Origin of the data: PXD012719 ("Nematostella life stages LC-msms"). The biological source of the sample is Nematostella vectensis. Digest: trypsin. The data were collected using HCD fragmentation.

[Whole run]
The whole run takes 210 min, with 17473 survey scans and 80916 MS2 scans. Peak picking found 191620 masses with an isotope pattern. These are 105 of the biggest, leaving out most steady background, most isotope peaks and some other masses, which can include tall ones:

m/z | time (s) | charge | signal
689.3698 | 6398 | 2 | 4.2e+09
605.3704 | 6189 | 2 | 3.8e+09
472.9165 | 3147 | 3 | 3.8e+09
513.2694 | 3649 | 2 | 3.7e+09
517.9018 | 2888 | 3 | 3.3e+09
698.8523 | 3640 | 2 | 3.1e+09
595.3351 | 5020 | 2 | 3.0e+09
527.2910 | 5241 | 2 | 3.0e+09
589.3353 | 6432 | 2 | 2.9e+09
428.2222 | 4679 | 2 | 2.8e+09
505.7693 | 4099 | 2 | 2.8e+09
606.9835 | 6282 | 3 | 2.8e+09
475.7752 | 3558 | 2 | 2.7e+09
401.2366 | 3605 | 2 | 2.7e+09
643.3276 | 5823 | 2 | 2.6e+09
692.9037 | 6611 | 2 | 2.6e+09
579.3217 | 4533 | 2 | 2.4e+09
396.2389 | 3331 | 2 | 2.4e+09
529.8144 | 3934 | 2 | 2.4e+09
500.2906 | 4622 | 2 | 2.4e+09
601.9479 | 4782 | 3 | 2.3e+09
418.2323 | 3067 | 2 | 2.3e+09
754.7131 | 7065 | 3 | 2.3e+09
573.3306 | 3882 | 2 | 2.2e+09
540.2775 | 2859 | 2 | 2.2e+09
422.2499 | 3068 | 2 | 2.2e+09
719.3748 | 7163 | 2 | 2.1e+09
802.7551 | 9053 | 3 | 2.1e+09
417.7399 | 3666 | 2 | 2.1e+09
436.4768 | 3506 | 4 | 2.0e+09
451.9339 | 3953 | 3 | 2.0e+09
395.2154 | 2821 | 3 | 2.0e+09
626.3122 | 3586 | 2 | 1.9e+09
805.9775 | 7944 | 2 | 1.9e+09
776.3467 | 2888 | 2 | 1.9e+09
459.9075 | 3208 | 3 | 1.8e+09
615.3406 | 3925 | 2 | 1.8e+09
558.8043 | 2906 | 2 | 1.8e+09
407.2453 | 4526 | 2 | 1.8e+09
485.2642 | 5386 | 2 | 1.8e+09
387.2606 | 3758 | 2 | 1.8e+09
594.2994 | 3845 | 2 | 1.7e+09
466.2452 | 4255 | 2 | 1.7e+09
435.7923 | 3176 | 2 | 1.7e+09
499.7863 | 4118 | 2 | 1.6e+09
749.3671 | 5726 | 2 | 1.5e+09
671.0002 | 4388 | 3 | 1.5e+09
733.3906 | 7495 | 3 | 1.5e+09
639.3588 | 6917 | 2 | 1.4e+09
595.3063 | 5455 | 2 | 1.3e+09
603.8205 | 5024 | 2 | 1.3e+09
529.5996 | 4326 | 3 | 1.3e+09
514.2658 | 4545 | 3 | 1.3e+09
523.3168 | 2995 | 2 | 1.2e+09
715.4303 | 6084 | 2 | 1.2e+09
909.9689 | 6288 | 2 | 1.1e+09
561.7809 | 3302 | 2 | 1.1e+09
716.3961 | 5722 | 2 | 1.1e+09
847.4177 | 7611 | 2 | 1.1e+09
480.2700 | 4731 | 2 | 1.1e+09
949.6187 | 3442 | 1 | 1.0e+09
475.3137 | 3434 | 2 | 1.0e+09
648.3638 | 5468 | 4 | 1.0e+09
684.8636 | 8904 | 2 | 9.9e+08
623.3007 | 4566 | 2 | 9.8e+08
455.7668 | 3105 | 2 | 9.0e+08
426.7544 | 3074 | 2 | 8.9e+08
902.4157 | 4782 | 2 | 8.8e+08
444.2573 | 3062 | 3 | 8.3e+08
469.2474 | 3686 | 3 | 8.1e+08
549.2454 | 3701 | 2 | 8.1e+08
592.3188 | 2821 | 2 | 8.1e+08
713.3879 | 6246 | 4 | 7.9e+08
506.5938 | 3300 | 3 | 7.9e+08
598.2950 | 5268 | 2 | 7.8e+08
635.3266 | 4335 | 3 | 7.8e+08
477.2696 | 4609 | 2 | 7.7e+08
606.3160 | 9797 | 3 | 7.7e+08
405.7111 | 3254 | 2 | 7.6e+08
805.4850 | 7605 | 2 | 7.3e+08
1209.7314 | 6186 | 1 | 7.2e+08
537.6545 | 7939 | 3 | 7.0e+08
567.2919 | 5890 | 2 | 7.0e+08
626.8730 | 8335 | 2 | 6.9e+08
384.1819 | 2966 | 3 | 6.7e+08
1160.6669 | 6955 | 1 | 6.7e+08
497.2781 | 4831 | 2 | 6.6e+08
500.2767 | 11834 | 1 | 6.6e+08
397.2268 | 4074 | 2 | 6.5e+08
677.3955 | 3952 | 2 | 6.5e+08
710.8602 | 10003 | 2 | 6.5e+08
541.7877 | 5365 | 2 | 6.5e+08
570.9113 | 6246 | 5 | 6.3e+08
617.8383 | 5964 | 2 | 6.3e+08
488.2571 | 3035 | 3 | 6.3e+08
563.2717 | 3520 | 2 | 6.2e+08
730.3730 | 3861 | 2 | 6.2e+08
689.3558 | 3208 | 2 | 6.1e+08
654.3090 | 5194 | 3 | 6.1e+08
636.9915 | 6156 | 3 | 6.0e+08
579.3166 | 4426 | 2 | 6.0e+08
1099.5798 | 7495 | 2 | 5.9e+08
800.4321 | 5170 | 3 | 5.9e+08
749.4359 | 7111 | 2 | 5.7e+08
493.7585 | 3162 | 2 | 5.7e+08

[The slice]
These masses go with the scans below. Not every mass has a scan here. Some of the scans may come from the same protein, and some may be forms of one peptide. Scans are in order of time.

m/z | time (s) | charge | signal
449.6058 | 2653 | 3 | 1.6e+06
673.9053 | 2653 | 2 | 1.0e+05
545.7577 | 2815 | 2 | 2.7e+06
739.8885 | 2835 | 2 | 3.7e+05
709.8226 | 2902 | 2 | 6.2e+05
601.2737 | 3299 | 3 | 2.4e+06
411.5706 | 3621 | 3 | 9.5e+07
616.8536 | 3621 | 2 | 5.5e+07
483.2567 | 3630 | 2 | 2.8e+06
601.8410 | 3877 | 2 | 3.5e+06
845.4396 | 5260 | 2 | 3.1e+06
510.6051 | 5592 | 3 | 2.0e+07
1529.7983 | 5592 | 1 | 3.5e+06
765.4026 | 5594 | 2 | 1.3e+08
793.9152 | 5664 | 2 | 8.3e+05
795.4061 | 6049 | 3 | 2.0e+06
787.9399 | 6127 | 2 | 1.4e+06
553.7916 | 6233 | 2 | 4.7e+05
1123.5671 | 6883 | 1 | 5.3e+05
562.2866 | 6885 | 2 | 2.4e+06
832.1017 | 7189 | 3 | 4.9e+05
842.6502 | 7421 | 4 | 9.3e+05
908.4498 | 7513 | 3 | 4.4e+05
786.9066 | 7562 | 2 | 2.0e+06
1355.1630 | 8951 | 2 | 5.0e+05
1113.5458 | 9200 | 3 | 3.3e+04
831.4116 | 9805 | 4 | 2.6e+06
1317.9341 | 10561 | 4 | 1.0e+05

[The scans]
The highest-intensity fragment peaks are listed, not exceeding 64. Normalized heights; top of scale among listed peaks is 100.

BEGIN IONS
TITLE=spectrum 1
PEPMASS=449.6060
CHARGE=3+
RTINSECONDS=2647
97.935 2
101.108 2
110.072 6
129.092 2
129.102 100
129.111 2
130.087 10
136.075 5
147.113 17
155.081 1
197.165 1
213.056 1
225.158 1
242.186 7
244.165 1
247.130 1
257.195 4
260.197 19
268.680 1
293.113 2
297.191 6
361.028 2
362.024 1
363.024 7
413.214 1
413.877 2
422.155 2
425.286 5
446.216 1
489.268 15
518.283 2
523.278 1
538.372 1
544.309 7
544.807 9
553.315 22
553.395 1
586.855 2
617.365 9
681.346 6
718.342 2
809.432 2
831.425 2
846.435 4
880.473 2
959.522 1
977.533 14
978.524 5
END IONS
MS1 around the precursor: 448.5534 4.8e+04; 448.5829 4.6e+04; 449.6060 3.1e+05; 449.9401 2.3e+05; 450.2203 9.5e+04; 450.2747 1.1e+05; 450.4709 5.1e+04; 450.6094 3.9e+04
Candidates:
* LKKPAKYEEIK	99%
Protein: Glyceraldehyde-3-phosphate dehydrogenase (NEMVEDRAFT_v1g243086, A7S5Y2)
Ion assignments: [(101.108, "imm(K)"), (129.102, "y1-H2O"), (130.087, "y1-NH3"), (136.075, "imm(Y)"), (147.113, "y1"), (225.158, "b2-NH3"), (242.186, "b2"), (257.195, "int(KK)"), (260.197, "y2"), (293.113, "int(YE)"), (297.191, "int(KPA)"), (422.155, "int(YEE)"), (425.286, "int(KKPA)"), (489.268, "y8++"), (518.283, "y4"), (538.372, "b5"), (544.309, "b9++"), (544.807, "y9-NH3++"), (553.315, "y9++"), (617.365, "y10++"), (681.346, "y5"), (718.342, "int(PAKYEE)"), (809.432, "y6"), (880.473, "y7"), (959.522, "y8-H2O"), (977.533, "y8")]

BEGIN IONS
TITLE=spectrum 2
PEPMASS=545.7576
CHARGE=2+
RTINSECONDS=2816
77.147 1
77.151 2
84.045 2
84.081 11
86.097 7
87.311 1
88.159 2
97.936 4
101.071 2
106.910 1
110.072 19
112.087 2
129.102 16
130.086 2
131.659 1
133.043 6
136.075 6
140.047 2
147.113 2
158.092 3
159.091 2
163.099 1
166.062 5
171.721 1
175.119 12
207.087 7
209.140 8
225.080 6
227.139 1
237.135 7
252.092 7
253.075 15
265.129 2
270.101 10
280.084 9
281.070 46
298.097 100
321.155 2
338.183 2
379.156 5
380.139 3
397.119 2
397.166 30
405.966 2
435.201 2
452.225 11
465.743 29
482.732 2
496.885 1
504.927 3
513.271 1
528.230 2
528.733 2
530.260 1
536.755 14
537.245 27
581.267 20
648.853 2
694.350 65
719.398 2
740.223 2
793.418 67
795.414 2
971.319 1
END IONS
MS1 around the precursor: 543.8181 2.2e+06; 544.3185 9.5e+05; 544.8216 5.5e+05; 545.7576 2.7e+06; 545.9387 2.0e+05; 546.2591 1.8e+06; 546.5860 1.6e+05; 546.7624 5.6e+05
Candidates:
* C[Carbamidomethyl]HVIENYR	99%
Protein: cathepsin X (NEMVEDRAFT_v1g117697, A7SGN5)
Ion assignments: [(84.045, "imm(E-H2O)"), (86.097, "imm(L/I)"), (110.072, "imm(H)"), (112.087, "imm(R-NH3)"), (133.043, "a1"), (136.075, "imm(Y)"), (158.092, "y1-NH3"), (175.119, "y1"), (209.140, "int(HV-CO)"), (237.135, "int(HV)"), (270.101, "a2"), (280.084, "b2-H2O"), (298.097, "b2"), (321.155, "y2-NH3"), (338.183, "y2"), (379.156, "b3-H2O"), (397.166, "b3"), (435.201, "y3-NH3"), (452.225, "y3"), (465.743, "y7++"), (536.755, "precursor-H2O++"), (537.245, "precursor-NH3++"), (581.267, "y4"), (694.350, "y5"), (793.418, "y6")]

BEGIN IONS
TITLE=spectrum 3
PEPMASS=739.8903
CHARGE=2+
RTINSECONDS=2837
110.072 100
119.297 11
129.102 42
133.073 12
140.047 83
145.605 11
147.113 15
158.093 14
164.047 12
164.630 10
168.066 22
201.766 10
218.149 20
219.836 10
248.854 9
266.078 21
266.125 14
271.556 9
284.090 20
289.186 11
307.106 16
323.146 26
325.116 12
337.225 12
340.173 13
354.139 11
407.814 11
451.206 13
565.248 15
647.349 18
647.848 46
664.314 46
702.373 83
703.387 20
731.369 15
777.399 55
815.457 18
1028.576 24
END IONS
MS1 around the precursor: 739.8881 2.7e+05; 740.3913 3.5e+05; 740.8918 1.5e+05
Candidates:
* [Carbamidomethyl]-GAHQNVIPASTGAAK	70%
Protein: Glyceraldehyde-3-phosphate dehydrogenase (NEMVEDRAFT_v1g243086, A7S5Y2), if the peptide is right
Ion assignments: [(110.072, "imm(H)"), (129.102, "y1-H2O"), (147.113, "y1"), (158.093, "a2"), (218.149, "y2"), (266.125, "int(HQ)"), (289.186, "y3"), (323.146, "b3"), (451.206, "b4"), (565.248, "b5"), (647.349, "y13++"), (664.314, "b6"), (702.373, "y8"), (731.369, "precursor-NH3++"), (777.399, "b7"), (815.457, "y9"), (1028.576, "y11")]

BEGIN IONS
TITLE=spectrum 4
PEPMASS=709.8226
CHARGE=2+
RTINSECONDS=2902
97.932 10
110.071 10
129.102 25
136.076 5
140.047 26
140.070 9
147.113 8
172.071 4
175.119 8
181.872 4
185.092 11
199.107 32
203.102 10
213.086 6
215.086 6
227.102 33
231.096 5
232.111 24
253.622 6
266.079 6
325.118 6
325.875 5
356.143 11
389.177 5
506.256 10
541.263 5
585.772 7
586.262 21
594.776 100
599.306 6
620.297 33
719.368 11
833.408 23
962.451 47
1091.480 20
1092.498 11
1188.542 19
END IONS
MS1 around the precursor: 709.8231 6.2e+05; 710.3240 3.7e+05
Candidates:
* ETPEENVNTTER	99%
Protein: Cullin family profile domain-containing protein (NEMVEDRAFT_v1g171734, A7SKY8)
Ion assignments: [(175.119, "y1"), (199.107, "int(TP)"), (203.102, "a2"), (213.086, "b2-H2O"), (227.102, "int(PE)"), (231.096, "b2"), (356.143, "int(PEE)"), (506.256, "y4"), (585.772, "y10-H2O++"), (586.262, "y10-NH3++"), (594.776, "y10++"), (620.297, "y5"), (719.368, "y6"), (833.408, "y7"), (962.451, "y8"), (1091.480, "y9"), (1188.542, "y10")]

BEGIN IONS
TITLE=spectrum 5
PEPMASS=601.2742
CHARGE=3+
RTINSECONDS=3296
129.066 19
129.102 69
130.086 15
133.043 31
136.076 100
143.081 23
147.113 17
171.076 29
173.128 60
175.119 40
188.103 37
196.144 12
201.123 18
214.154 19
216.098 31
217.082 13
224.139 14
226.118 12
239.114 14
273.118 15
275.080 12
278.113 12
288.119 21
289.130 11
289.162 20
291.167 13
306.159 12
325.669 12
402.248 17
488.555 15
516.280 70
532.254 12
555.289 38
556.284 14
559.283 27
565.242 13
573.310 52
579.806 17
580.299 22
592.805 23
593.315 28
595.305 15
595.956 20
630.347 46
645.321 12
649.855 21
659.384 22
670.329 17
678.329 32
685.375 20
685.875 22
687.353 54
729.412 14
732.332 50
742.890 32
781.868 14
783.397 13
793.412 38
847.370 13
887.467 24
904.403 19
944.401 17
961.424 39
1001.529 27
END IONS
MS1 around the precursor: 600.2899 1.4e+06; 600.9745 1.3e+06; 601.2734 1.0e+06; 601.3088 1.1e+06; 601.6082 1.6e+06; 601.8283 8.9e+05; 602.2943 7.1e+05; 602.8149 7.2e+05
Candidates:
* C[Carbamidomethyl]KEFIYGGC[Carbamidomethyl]NGNLNR	98%
Protein: BPTI/Kunitz inhibitor domain-containing protein (NEMVEDRAFT_v1g102600, A7S322)
Ion assignments: [(133.043, "a1"), (136.076, "imm(Y)"), (175.119, "y1"), (275.080, "int(GGC[Carbamidomethyl])"), (278.113, "int(YGG)"), (289.130, "b2"), (289.162, "y2"), (402.248, "y3"), (516.280, "y4"), (556.284, "y5-NH3"), (565.242, "b4"), (573.310, "y5"), (670.329, "y6-NH3"), (678.329, "b5"), (687.353, "y6"), (847.370, "y7"), (904.403, "y8"), (944.401, "y9-NH3"), (961.424, "y9")]

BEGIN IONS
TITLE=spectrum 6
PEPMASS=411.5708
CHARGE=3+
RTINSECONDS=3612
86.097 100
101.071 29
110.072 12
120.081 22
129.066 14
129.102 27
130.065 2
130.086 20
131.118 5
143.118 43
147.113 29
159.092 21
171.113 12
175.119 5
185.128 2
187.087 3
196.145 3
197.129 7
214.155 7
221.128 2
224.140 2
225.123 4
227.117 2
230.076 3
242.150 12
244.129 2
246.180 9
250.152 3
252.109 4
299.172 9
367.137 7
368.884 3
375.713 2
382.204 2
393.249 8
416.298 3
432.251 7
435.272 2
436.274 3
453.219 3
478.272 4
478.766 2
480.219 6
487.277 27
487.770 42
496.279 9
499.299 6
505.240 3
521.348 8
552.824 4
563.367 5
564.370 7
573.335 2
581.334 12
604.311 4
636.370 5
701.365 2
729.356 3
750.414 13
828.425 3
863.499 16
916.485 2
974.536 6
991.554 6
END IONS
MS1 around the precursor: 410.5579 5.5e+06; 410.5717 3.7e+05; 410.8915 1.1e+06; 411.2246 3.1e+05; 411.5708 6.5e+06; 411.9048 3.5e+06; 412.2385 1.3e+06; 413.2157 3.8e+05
Candidates:
* AGIQLNDKFVK	99%
Protein: Glyceraldehyde-3-phosphate dehydrogenase (NEMVEDRAFT_v1g243086, A7S5Y2)
Ion assignments: [(86.097, "imm(L/I)"), (101.071, "a2"), (120.081, "imm(F)"), (129.066, "b2"), (129.102, "y1-H2O"), (130.086, "y1-NH3"), (143.118, "int(GI-CO)"), (147.113, "y1"), (171.113, "int(GI)"), (197.129, "y3++"), (214.155, "a3"), (224.140, "b3-H2O"), (230.076, "int(ND)"), (242.150, "b3"), (244.129, "int(DK)"), (246.180, "y2"), (299.172, "int(GIQ)"), (368.884, "y9+++"), (375.713, "y6++"), (393.249, "y3"), (432.251, "y7++"), (487.277, "y8-H2O++"), (487.770, "y8-NH3++"), (496.279, "y8++"), (505.240, "int(NDKF)"), (521.348, "y4"), (552.824, "y9++"), (581.334, "y10++"), (636.370, "y5"), (750.414, "y6"), (863.499, "y7"), (974.536, "y8-NH3"), (991.554, "y8")]

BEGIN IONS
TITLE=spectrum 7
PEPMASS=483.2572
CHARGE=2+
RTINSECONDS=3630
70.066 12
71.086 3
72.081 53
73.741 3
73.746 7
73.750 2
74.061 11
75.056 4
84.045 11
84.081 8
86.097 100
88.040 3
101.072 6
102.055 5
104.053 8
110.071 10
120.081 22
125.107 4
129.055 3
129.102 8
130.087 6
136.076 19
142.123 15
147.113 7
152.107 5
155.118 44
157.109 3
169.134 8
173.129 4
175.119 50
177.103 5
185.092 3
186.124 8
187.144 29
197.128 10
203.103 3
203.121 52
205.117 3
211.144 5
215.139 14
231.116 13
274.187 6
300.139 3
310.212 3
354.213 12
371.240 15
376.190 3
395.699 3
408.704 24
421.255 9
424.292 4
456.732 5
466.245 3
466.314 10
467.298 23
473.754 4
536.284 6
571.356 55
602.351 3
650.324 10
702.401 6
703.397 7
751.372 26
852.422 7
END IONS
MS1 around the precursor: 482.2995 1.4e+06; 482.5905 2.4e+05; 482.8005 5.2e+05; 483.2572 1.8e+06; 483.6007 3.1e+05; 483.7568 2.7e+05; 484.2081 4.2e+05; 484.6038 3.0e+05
Candidates:
* LTTNDFVR	99%
Protein: EF-hand domain-containing protein (NEMVEDRAFT_v1g184535, A7S1I1)
Ion assignments: [(72.081, "imm(V)"), (74.061, "imm(T)"), (86.097, "imm(L/I)"), (88.040, "imm(D)"), (120.081, "imm(F)"), (157.109, "y1-H2O"), (175.119, "y1"), (185.092, "int(TT-H2O)"), (187.144, "a2"), (197.128, "b2-H2O"), (203.103, "int(TT)"), (215.139, "b2"), (274.187, "y2"), (376.190, "y6++"), (421.255, "y3"), (536.284, "y4"), (650.324, "y5"), (751.372, "y6"), (852.422, "y7")]

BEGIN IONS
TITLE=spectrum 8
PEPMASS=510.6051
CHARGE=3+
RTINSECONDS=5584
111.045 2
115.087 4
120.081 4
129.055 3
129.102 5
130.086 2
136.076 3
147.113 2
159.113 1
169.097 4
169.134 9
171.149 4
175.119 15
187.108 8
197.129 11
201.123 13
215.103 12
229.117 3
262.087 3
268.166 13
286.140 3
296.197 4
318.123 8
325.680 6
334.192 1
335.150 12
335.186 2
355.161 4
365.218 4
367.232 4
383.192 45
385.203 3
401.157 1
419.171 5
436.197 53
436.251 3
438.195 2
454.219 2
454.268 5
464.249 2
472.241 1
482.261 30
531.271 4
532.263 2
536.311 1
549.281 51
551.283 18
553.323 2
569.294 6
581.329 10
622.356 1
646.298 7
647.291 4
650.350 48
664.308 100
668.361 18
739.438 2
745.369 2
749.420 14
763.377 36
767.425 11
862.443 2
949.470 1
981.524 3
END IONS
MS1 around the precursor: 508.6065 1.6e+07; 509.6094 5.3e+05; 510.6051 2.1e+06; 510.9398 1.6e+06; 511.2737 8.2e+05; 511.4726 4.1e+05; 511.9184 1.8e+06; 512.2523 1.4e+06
Candidates:
* VPVADVSVVDLTC[Carbamidomethyl]R	99%
Protein: Glyceraldehyde-3-phosphate dehydrogenase (NEMVEDRAFT_v1g243086, A7S5Y2)
Ion assignments: [(159.113, "int(VS-CO)"), (169.097, "int(VS-H2O)"), (169.134, "a2"), (175.119, "y1"), (187.108, "int(VS)"), (197.129, "b2"), (201.123, "int(DL-CO)"), (215.103, "int(DV)"), (229.117, "int(DL)"), (262.087, "int(TC[Carbamidomethyl])"), (268.166, "int(PVA)"), (286.140, "int(VAD)"), (296.197, "b3"), (318.123, "y2-NH3"), (335.150, "y2"), (367.232, "b4"), (383.192, "int(PVAD)"), (419.171, "y3-NH3"), (436.197, "y3"), (454.268, "a5"), (464.249, "b5-H2O"), (482.261, "b5"), (531.271, "y4-H2O"), (549.281, "y4"), (569.294, "int(PVADVS)"), (581.329, "b6"), (646.298, "y5-H2O"), (650.350, "b7-H2O"), (664.308, "y5"), (668.361, "b7"), (739.438, "a8"), (745.369, "y6-H2O"), (749.420, "b8-H2O"), (763.377, "y6"), (767.425, "b8"), (862.443, "y7"), (949.470, "y8"), (981.524, "b10")]

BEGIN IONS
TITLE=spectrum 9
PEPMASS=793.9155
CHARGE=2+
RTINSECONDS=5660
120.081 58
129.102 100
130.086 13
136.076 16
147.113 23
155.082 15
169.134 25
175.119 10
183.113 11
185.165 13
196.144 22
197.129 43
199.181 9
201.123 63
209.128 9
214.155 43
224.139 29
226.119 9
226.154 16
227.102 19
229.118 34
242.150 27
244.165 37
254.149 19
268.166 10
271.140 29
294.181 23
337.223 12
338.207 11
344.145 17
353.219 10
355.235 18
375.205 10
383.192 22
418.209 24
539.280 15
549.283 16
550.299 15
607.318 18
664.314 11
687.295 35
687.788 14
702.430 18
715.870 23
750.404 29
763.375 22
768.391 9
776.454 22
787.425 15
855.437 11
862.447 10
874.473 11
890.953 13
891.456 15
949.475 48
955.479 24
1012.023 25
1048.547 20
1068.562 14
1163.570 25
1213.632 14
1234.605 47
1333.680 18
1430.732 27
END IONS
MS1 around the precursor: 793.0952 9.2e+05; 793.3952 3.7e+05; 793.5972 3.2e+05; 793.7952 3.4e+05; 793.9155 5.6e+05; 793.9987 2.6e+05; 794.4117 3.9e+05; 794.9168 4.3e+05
Compared with scan 8, this peptide measures about 57.02 Da heavier. Shared peaks include scan 8's y1, y4, y5, y6, y7 and y8. Moved by the same mass: scan 8's b2 to 254.149, b3 to 353.219, b5 to 539.280.
Candidates:
* [Carbamidomethyl]-VPVADVSVVDLTC[Carbamidomethyl]R	85%
Protein: Glyceraldehyde-3-phosphate dehydrogenase (NEMVEDRAFT_v1g243086, A7S5Y2)
Ion assignments: [(129.102, "a1"), (175.119, "y1"), (226.154, "a2"), (254.149, "b2"), (268.166, "int(PVA)"), (353.219, "b3"), (383.192, "int(PVAD)"), (539.280, "b5"), (549.283, "y4"), (664.314, "y5"), (715.870, "y13++"), (763.375, "y6"), (862.447, "y7"), (949.475, "y8"), (1048.547, "y9"), (1163.570, "y10"), (1234.605, "y11"), (1333.680, "y12"), (1430.732, "y13")]

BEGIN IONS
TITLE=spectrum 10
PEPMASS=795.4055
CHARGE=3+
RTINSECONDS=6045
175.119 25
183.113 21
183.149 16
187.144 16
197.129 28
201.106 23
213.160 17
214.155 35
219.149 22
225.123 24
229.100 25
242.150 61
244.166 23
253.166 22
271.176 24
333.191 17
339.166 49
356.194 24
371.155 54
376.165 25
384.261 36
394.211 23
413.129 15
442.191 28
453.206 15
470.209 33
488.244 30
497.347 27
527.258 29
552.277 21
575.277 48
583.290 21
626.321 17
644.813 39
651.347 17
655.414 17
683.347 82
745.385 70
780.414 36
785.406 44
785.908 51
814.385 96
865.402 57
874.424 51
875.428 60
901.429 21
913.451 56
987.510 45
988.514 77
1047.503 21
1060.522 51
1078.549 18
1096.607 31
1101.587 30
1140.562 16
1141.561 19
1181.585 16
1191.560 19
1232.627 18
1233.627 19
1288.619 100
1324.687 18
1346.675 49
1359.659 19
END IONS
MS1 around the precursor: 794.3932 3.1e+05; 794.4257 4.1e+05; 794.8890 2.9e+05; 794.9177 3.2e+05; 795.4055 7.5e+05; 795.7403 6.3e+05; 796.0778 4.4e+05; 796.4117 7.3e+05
Candidates:
* [Carbamyl]-KVIISAPSADAPMFVMGVNHEK	85%
Protein: Glyceraldehyde-3-phosphate dehydrogenase (NEMVEDRAFT_v1g243086, A7S5Y2)
Ion assignments: [(253.166, "b2-H2O"), (271.176, "b2"), (371.155, "int(PSAD)"), (376.165, "int(PMF)"), (384.261, "b3"), (442.191, "int(PSADA)"), (497.347, "b4"), (527.258, "y4"), (626.321, "y5"), (644.813, "y11++"), (655.414, "b6"), (683.347, "y6"), (785.908, "b15++"), (814.385, "y7"), (865.402, "y16++"), (913.451, "y8"), (1060.522, "y9"), (1096.607, "b11"), (1191.560, "y10"), (1288.619, "y11"), (1324.687, "b13"), (1359.659, "y12")]

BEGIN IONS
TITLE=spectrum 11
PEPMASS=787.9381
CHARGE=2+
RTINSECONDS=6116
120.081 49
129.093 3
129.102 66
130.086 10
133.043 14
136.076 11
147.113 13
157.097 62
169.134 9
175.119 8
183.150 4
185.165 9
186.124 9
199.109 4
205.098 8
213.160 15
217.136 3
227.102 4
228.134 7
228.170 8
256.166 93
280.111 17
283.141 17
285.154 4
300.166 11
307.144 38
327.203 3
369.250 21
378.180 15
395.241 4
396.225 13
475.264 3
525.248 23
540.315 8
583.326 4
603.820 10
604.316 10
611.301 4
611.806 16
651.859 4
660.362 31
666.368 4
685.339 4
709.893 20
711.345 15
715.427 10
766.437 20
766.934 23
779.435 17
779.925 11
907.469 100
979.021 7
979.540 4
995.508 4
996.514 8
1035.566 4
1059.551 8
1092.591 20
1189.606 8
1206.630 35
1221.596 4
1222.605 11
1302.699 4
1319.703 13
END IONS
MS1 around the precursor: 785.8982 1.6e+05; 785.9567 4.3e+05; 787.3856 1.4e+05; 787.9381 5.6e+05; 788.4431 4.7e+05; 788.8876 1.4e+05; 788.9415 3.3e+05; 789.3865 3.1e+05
Candidates:
* [Carbamyl]-LVINGKPVSVFAC[Carbamidomethyl]K	90%
Protein: Glyceraldehyde-3-phosphate dehydrogenase (NEMVEDRAFT_v1g243086, A7S5Y2)
Ion assignments: [(120.081, "imm(F)"), (129.102, "a1"), (130.086, "y1-NH3"), (133.043, "imm(C(cam))"), (147.113, "y1"), (157.097, "b1"), (185.165, "int(VI-CO)"), (186.124, "int(GK)"), (213.160, "int(VI)"), (228.134, "int(IN)"), (228.170, "a2"), (256.166, "b2"), (285.154, "int(ING)"), (300.166, "int(NGK)"), (307.144, "y2"), (327.203, "int(VIN)"), (369.250, "b3"), (378.180, "y3"), (525.248, "y4"), (540.315, "b5"), (603.820, "y11++"), (604.316, "y11++ 13C"), (660.362, "y12++"), (709.893, "y13++"), (711.345, "y6"), (907.469, "y8"), (1035.566, "y9"), (1092.591, "y10"), (1189.606, "y11-NH3"), (1206.630, "y11"), (1302.699, "y12-NH3"), (1319.703, "y12")]

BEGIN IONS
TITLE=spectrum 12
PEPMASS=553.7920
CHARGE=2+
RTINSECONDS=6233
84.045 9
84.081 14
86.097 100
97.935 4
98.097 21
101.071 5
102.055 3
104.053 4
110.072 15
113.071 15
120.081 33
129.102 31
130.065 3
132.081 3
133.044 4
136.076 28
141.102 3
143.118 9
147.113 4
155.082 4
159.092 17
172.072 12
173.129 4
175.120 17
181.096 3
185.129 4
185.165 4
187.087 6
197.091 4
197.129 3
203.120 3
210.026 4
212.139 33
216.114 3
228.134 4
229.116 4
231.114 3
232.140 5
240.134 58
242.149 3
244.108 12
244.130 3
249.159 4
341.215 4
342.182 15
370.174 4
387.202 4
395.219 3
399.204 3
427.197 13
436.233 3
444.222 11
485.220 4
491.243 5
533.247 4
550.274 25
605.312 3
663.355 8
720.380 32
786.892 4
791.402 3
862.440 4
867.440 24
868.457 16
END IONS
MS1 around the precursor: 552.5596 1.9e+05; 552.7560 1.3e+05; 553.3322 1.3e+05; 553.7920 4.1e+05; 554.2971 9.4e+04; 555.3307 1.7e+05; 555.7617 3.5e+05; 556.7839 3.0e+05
Candidates:
* [Delta:H(2)C(2)]-VNFGINGFGR	85%
Protein: Glyceraldehyde-3-phosphate dehydrogenase (NEMVEDRAFT_v1g243086, A7S5Y2)
Ion assignments: [(86.097, "imm(L/I)"), (98.097, "a1"), (120.081, "imm(F)"), (172.072, "int(NG)"), (175.120, "y1"), (212.139, "a2"), (228.134, "int(IN)"), (232.140, "y2"), (240.134, "b2"), (370.174, "b3-NH3"), (387.202, "b3"), (427.197, "b4-NH3"), (436.233, "y4"), (444.222, "b4"), (491.243, "y9++"), (533.247, "y5-NH3"), (550.274, "y5"), (663.355, "y6"), (720.380, "y7"), (867.440, "y8")]

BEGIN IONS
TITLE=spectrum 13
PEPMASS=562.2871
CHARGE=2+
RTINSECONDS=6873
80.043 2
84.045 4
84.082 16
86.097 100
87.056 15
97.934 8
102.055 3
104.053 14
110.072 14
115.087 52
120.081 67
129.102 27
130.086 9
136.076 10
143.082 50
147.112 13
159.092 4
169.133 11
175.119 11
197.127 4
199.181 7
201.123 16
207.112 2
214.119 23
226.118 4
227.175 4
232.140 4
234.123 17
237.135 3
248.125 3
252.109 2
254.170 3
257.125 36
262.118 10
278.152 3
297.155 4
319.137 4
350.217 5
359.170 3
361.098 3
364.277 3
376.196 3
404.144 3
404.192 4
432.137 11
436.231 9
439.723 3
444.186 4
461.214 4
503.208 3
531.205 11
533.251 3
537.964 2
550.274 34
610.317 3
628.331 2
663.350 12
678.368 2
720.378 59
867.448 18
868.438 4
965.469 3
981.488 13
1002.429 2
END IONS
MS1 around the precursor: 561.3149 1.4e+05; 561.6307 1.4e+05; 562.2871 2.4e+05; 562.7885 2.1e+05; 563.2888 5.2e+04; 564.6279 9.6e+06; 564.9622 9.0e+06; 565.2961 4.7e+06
Compared with scan 12, the neutral mass is about 16.99 Da heavier. The peaks in common include scan 12's y1, y2, y4, y5, y7 and y8. Moved by the same mass: scan 12's b2 to 257.125, b3 to 404.192, b4 to 461.214.
Candidates:
* [Carbamyl]-VNFGINGFGR	90%
Protein: Glyceraldehyde-3-phosphate dehydrogenase (NEMVEDRAFT_v1g243086, A7S5Y2)
Ion assignments: [(86.097, "imm(L/I)"), (87.056, "imm(N)"), (115.087, "a1"), (120.081, "imm(F)"), (143.082, "b1"), (175.119, "y1"), (232.140, "y2"), (234.123, "int(NF-CO)"), (257.125, "b2"), (262.118, "int(NF)"), (319.137, "int(NFG)"), (376.196, "a3"), (404.192, "b3"), (436.231, "y4"), (444.186, "b4-NH3"), (461.214, "b4"), (533.251, "y5-NH3"), (550.274, "y5"), (720.378, "y7"), (867.448, "y8"), (981.488, "y9")]

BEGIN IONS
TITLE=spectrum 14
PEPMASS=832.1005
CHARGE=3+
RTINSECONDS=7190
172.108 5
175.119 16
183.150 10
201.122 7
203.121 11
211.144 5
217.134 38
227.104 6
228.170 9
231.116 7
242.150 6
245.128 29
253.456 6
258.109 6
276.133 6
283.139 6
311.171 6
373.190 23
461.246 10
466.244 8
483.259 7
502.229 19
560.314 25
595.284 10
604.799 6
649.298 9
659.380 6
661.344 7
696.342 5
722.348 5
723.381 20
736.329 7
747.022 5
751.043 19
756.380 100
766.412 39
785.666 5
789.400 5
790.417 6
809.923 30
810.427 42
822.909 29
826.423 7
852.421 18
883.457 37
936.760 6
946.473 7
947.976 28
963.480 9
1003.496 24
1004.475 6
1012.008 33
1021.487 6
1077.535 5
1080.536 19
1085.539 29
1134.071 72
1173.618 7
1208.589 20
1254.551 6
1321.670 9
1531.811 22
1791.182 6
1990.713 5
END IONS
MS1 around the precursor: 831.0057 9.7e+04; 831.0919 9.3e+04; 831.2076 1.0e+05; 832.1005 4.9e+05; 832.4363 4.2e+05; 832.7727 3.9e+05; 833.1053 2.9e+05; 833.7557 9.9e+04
Candidates:
* KVPFQEFSPLLQDLEKEYQR	99%
Protein: EF-hand domain-containing protein (NEMVEDRAFT_v1g184535, A7S1I1)
Ion assignments: [(175.119, "y1"), (211.144, "b2-NH3"), (217.134, "int(PF-CO)"), (228.170, "b2"), (242.150, "int(LQ)"), (245.128, "int(PF)"), (258.109, "int(QE)"), (276.133, "int(FQ)"), (373.190, "int(PFQ)"), (466.244, "y3"), (483.259, "y7++"), (502.229, "int(PFQE)"), (595.284, "y4"), (604.799, "y9++"), (649.298, "int(PFQEF)"), (661.344, "y10++"), (723.381, "y5"), (736.329, "int(PFQEFS)"), (756.380, "y18+++"), (766.412, "y12++"), (789.400, "y19+++"), (809.923, "y13++"), (810.427, "y13++ 13C"), (826.423, "precursor-NH3+++"), (852.421, "y6"), (883.457, "y14++"), (946.473, "b8-NH3"), (947.976, "y15++"), (963.480, "b8"), (1003.496, "y16-NH3++"), (1012.008, "y16++"), (1080.536, "y8"), (1085.539, "y17++"), (1134.071, "y18++"), (1173.618, "b10"), (1208.589, "y9"), (1321.670, "y10"), (1531.811, "y12")]

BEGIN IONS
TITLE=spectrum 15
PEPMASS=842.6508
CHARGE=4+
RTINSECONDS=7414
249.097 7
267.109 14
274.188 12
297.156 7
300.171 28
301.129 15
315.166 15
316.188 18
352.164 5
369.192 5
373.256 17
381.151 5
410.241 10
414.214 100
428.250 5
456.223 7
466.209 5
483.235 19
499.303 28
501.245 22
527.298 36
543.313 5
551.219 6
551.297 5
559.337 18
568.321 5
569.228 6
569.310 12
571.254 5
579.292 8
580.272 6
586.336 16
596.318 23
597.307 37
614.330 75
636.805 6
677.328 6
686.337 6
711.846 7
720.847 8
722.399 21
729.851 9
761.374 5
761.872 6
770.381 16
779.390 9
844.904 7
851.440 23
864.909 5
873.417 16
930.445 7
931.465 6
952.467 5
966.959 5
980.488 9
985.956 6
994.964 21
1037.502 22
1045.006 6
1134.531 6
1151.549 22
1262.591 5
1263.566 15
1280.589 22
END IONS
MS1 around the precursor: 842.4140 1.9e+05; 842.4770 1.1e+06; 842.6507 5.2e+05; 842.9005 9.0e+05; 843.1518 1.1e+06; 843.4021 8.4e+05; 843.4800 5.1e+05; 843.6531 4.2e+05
Candidates:
* EHNTSPEINHIVSVMGWGVENGEEYWVVR	99%
Protein: cathepsin X (NEMVEDRAFT_v1g117697, A7SGN5)
Ion assignments: [(249.097, "b2-H2O"), (267.109, "b2"), (274.188, "y2"), (301.129, "int(GWG)"), (373.256, "y3"), (381.151, "b3"), (551.219, "b5-H2O"), (559.337, "y4"), (569.228, "b5"), (571.254, "b10-H2O++"), (636.805, "b11++"), (677.328, "b12-H2O++"), (686.337, "b12++"), (720.847, "b13-H2O++"), (722.399, "y5"), (729.851, "b13++"), (770.381, "b14-H2O++"), (779.390, "b14++"), (844.904, "b15++"), (851.440, "y6"), (864.909, "b16-NH3++"), (873.417, "b16++"), (980.488, "y7"), (985.956, "b18-H2O++"), (994.964, "b18++"), (1037.502, "y8"), (1134.531, "y9-NH3"), (1151.549, "y9"), (1262.591, "y10-H2O"), (1263.566, "y10-NH3"), (1280.589, "y10")]

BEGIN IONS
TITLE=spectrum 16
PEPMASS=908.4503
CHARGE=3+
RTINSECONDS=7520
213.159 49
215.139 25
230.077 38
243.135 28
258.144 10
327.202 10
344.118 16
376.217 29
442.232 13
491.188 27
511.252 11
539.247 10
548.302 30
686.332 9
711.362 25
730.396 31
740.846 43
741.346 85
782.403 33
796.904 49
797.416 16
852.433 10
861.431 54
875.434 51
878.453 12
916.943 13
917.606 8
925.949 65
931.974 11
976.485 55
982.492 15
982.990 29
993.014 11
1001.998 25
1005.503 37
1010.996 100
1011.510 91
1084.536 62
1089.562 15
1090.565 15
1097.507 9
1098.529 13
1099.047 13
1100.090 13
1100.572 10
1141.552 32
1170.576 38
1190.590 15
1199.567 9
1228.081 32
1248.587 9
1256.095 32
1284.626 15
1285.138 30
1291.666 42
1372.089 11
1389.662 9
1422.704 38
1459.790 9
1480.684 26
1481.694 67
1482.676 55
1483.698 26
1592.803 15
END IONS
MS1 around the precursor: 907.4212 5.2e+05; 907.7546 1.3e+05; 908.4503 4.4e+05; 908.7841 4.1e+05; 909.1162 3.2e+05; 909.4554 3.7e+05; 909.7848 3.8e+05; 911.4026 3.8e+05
Candidates:
* VINDNFGLEEGLMTTIH[Carbamidomethyl]AYTATQK	90%
Protein: Glyceraldehyde-3-phosphate dehydrogenase (NEMVEDRAFT_v1g243086, A7S5Y2)
Ion assignments: [(213.159, "b2"), (215.139, "int(TI)"), (230.077, "int(ND)"), (243.135, "int(LE)"), (258.144, "y2-NH3"), (327.202, "b3"), (344.118, "int(NDN)"), (376.217, "y3"), (442.232, "b4"), (491.188, "int(NDNF)"), (539.247, "b5-NH3"), (548.302, "y5"), (711.362, "y6"), (782.403, "y7"), (796.904, "y14++"), (852.433, "y15-H2O++"), (861.431, "y15++"), (916.943, "y16-H2O++"), (925.949, "y16++"), (976.485, "y8"), (982.492, "y17++"), (982.990, "y17++ 13C"), (1001.998, "y18-H2O++"), (1010.996, "y18++"), (1084.536, "y19++"), (1089.562, "y9"), (1090.565, "y9 13C"), (1141.552, "y20++"), (1256.095, "y22++"), (1284.626, "b12-NH3"), (1291.666, "y11"), (1422.704, "y12"), (1592.803, "y14")]

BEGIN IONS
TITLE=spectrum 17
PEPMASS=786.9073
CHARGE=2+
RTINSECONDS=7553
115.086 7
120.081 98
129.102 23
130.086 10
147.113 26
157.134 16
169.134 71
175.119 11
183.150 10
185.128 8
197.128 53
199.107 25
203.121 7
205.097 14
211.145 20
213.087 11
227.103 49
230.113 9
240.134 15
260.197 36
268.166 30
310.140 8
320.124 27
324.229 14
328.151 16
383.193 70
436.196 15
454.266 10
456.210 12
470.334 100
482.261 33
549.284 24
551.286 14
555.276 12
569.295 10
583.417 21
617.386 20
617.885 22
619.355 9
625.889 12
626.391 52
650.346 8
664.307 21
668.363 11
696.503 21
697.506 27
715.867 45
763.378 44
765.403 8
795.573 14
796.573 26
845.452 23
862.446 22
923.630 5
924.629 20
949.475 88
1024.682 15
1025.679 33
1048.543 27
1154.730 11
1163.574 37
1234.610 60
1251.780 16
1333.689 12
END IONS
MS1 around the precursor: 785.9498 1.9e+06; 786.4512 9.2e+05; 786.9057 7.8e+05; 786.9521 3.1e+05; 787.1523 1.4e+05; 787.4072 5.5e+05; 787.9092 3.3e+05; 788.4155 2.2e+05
Against scan 9, the neutral mass is about 14.02 Da lighter. Shared peaks include scan 9's y6, y7, y8, y9, y10, y11, y12 and y13++. Shifted by that mass: scan 9's b2 to 240.134.
Candidates:
* [Carbamyl]-VPVADVSVVDLTC[Carbamidomethyl]R	80%
Protein: Glyceraldehyde-3-phosphate dehydrogenase (NEMVEDRAFT_v1g243086, A7S5Y2), if the peptide is right
Ion assignments: [(115.086, "a1"), (175.119, "y1"), (240.134, "b2"), (268.166, "int(PVA)"), (383.193, "int(PVAD)"), (436.196, "y3"), (482.261, "int(PVADV)"), (549.284, "y4"), (569.295, "int(PVADVS)"), (664.307, "y5"), (715.867, "y13++"), (763.378, "y6"), (862.446, "y7"), (949.475, "y8"), (1048.543, "y9"), (1163.574, "y10"), (1234.610, "y11"), (1333.689, "y12")]

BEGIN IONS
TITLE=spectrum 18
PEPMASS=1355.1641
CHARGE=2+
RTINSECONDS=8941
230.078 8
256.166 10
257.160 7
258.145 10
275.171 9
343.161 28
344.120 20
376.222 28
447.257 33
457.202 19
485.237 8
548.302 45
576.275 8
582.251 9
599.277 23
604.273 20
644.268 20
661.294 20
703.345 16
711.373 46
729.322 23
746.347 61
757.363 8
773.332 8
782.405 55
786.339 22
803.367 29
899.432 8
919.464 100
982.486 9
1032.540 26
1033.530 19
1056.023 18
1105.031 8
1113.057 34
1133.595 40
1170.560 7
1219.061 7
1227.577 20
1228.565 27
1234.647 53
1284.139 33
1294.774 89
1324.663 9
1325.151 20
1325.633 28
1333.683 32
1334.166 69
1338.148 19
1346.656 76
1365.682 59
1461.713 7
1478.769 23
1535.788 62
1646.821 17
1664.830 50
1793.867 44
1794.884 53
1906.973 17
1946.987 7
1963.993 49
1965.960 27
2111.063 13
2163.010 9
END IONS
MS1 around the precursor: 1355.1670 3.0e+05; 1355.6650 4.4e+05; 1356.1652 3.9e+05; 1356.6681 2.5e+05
Candidates:
* [Carbamyl]-VINDNFGLEEGLMTTIHAYTATQK	25%
Protein: Glyceraldehyde-3-phosphate dehydrogenase (NEMVEDRAFT_v1g243086, A7S5Y2), if the peptide is right
Ion assignments: [(230.078, "int(ND)"), (256.166, "b2"), (257.160, "y2-H2O"), (258.145, "y2-NH3"), (275.171, "y2"), (343.161, "int(IND)"), (344.120, "int(NDN)"), (376.222, "y3"), (447.257, "y4"), (457.202, "int(INDN)"), (485.237, "b4"), (548.302, "y5"), (582.251, "b5-NH3"), (599.277, "b5"), (711.373, "y6"), (729.322, "b6-NH3"), (746.347, "b6"), (782.405, "y7"), (786.339, "b7-NH3"), (803.367, "b7"), (899.432, "b8-NH3"), (919.464, "y8"), (982.486, "y18++"), (1032.540, "y9"), (1056.023, "y19++"), (1113.057, "y20++"), (1133.595, "y10"), (1170.560, "y21++"), (1219.061, "y22-NH3++"), (1227.577, "y22++"), (1234.647, "y11"), (1284.139, "y23++"), (1346.656, "precursor-NH3++"), (1365.682, "y12"), (1478.769, "y13"), (1535.788, "y14"), (1646.821, "y15-H2O"), (1664.830, "y15"), (1793.867, "y16"), (1794.884, "y16 13C"), (1906.973, "y17"), (1946.987, "y18-NH3"), (1963.993, "y18"), (2111.063, "y19")]

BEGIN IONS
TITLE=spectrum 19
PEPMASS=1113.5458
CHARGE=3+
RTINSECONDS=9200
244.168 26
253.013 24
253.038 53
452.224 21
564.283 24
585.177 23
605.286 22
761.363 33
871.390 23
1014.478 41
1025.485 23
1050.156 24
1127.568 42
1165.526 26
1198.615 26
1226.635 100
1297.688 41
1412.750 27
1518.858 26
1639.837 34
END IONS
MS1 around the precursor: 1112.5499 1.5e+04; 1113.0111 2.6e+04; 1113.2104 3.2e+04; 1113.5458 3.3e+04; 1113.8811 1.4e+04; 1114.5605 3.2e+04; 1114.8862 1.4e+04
Candidates:
* ASLERDDVQIVAINDPFIDLDYM[Oxidation]VYMFK isolated at M+2	30%
* ASLERDDVQIVAINDPFIDLDYMVYM[Oxidation]FK isolated at M+2	25%
These differ only in where the modification sits.
Protein: Glyceraldehyde-3-phosphate dehydrogenase (NEMVEDRAFT_v1g243086, A7S5Y2), if the peptide is right
Ion assignments (best match): [(244.168, "a3"), (564.283, "b10++"), (1014.478, "b9"), (1127.568, "b10"), (1226.635, "b11"), (1297.688, "b12"), (1639.837, "b15")]

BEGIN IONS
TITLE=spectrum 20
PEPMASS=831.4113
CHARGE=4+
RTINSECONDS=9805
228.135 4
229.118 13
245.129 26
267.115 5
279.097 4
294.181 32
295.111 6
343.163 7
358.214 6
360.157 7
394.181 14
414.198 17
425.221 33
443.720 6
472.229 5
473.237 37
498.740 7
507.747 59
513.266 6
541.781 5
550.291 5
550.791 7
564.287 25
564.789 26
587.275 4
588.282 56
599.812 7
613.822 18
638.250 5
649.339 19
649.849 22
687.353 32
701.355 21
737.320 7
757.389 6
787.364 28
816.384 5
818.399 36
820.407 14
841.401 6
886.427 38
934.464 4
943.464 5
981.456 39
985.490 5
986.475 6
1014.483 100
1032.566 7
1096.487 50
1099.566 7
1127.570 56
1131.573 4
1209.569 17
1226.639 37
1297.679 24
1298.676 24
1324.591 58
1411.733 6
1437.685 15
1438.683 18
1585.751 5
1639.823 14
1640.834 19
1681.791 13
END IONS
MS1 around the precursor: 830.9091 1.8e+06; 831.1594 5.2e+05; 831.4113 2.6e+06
Candidates:
* ASLERDDVQIVAINDPFIDLDYMVYMFK isolated at M+2	98%
Protein: Glyceraldehyde-3-phosphate dehydrogenase (NEMVEDRAFT_v1g243086, A7S5Y2)
Ion assignments: [(228.135, "int(VQ)"), (229.118, "int(ID)"), (245.129, "int(PF)"), (267.115, "int(YM-CO)"), (279.097, "int(DY)"), (294.181, "y2"), (295.111, "int(YM)"), (343.163, "int(DVQ)"), (358.214, "int(PFI)"), (360.157, "int(DPF)"), (394.181, "b7++"), (414.198, "int(AIND)"), (425.221, "y3"), (443.720, "b8++"), (473.237, "int(DPFI)"), (498.740, "b9-H2O++"), (507.747, "b9++"), (564.287, "b10++"), (564.789, "b10++ 13C"), (588.282, "y4"), (613.822, "b11++"), (649.339, "b12++"), (687.353, "y5"), (701.355, "int(PFIDLD)"), (787.364, "b7"), (818.399, "y6"), (820.407, "b15++"), (841.401, "y13++"), (886.427, "b8"), (981.456, "y7"), (1014.483, "b9"), (1096.487, "y8"), (1127.570, "b10"), (1209.569, "y9"), (1226.639, "b11"), (1297.679, "b12"), (1298.676, "b12 13C"), (1324.591, "y10"), (1437.685, "y11"), (1438.683, "y11 13C"), (1639.823, "b15"), (1640.834, "b15 13C"), (1681.791, "y13")]

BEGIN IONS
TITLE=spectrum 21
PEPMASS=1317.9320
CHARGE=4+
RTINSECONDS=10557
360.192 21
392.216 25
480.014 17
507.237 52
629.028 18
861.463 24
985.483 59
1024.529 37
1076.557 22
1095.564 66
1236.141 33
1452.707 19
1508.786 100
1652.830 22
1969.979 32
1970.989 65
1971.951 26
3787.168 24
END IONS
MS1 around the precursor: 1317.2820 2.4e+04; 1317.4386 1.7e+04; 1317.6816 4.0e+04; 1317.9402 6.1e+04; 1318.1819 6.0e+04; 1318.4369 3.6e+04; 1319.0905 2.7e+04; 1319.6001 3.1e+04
Candidates: unidentified

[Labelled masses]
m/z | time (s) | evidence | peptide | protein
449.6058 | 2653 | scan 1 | LKKPAKYEEIK | Glyceraldehyde-3-phosphate dehydrogenase (A7S5Y2)
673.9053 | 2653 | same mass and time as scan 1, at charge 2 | LKKPAKYEEIK | Glyceraldehyde-3-phosphate dehydrogenase (A7S5Y2)
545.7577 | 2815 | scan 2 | C[Carbamidomethyl]HVIENYR | cathepsin X (A7SGN5)
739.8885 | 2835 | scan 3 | [Carbamidomethyl]-GAHQNVIPASTGAAK (uncertain) | Glyceraldehyde-3-phosphate dehydrogenase (A7S5Y2), if the peptide is right
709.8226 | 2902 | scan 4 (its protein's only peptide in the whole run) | ETPEENVNTTER | Cullin family profile domain-containing protein (A7SKY8) (rests on one peptide)
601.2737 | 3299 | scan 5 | C[Carbamidomethyl]KEFIYGGC[Carbamidomethyl]NGNLNR | BPTI/Kunitz inhibitor domain-containing protein (A7S322)
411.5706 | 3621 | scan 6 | AGIQLNDKFVK | Glyceraldehyde-3-phosphate dehydrogenase (A7S5Y2)
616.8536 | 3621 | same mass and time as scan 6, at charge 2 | AGIQLNDKFVK | Glyceraldehyde-3-phosphate dehydrogenase (A7S5Y2)
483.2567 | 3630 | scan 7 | LTTNDFVR | EF-hand domain-containing protein (A7S1I1)
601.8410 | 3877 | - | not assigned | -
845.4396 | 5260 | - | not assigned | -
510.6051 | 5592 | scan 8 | VPVADVSVVDLTC[Carbamidomethyl]R | Glyceraldehyde-3-phosphate dehydrogenase (A7S5Y2)
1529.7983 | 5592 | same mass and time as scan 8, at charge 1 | VPVADVSVVDLTC[Carbamidomethyl]R | Glyceraldehyde-3-phosphate dehydrogenase (A7S5Y2)
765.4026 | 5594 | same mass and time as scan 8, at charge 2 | VPVADVSVVDLTC[Carbamidomethyl]R | Glyceraldehyde-3-phosphate dehydrogenase (A7S5Y2)
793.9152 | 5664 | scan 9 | [Carbamidomethyl]-VPVADVSVVDLTC[Carbamidomethyl]R | Glyceraldehyde-3-phosphate dehydrogenase (A7S5Y2)
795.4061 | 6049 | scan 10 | [Carbamyl]-KVIISAPSADAPMFVMGVNHEK | Glyceraldehyde-3-phosphate dehydrogenase (A7S5Y2)
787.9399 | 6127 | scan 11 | [Carbamyl]-LVINGKPVSVFAC[Carbamidomethyl]K | Glyceraldehyde-3-phosphate dehydrogenase (A7S5Y2)
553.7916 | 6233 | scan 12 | [Delta:H(2)C(2)]-VNFGINGFGR | Glyceraldehyde-3-phosphate dehydrogenase (A7S5Y2)
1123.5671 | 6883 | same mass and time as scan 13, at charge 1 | [Carbamyl]-VNFGINGFGR | Glyceraldehyde-3-phosphate dehydrogenase (A7S5Y2)
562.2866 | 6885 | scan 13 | [Carbamyl]-VNFGINGFGR | Glyceraldehyde-3-phosphate dehydrogenase (A7S5Y2)
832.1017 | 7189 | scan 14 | KVPFQEFSPLLQDLEKEYQR | EF-hand domain-containing protein (A7S1I1)
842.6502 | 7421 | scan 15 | EHNTSPEINHIVSVMGWGVENGEEYWVVR | cathepsin X (A7SGN5)
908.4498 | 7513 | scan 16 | VINDNFGLEEGLMTTIH[Carbamidomethyl]AYTATQK | Glyceraldehyde-3-phosphate dehydrogenase (A7S5Y2)
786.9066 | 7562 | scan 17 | [Carbamyl]-VPVADVSVVDLTC[Carbamidomethyl]R (uncertain) | Glyceraldehyde-3-phosphate dehydrogenase (A7S5Y2), if the peptide is right
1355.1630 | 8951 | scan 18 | [Carbamyl]-VINDNFGLEEGLMTTIHAYTATQK (only a guess) | Glyceraldehyde-3-phosphate dehydrogenase (A7S5Y2), if the peptide is right
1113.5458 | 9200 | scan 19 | ASLERDDVQIVAINDPFIDLDYM[Oxidation]VYMFK isolated at M+2 (only a guess) | Glyceraldehyde-3-phosphate dehydrogenase (A7S5Y2), if the peptide is right
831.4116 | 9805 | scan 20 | ASLERDDVQIVAINDPFIDLDYMVYMFK isolated at M+2 | Glyceraldehyde-3-phosphate dehydrogenase (A7S5Y2)
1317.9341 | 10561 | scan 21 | not assigned | -

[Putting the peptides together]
- Scans 1, 6, 8, 9, 10, 11, 12, 13, 16 and 20: 8 peptides of Glyceraldehyde-3-phosphate dehydrogenase (NEMVEDRAFT_v1g243086, A7S5Y2). These scans cover residues 2-11, 19-46, 65-78, 116-137, 161-184, 233-257 and 298-308 of its 334 residues. Scans 3, 17, 18 and 19 may belong here too.
- Scans 2 and 15: 2 peptides of cathepsin X (NEMVEDRAFT_v1g117697, A7SGN5). These scans cover residues 128-135 and 181-209 of its 252 residues.
- Scans 7 and 14: 2 peptides of EF-hand domain-containing protein (NEMVEDRAFT_v1g184535, A7S1I1). These scans cover residues 171-190 and 425-432 of its 694 residues.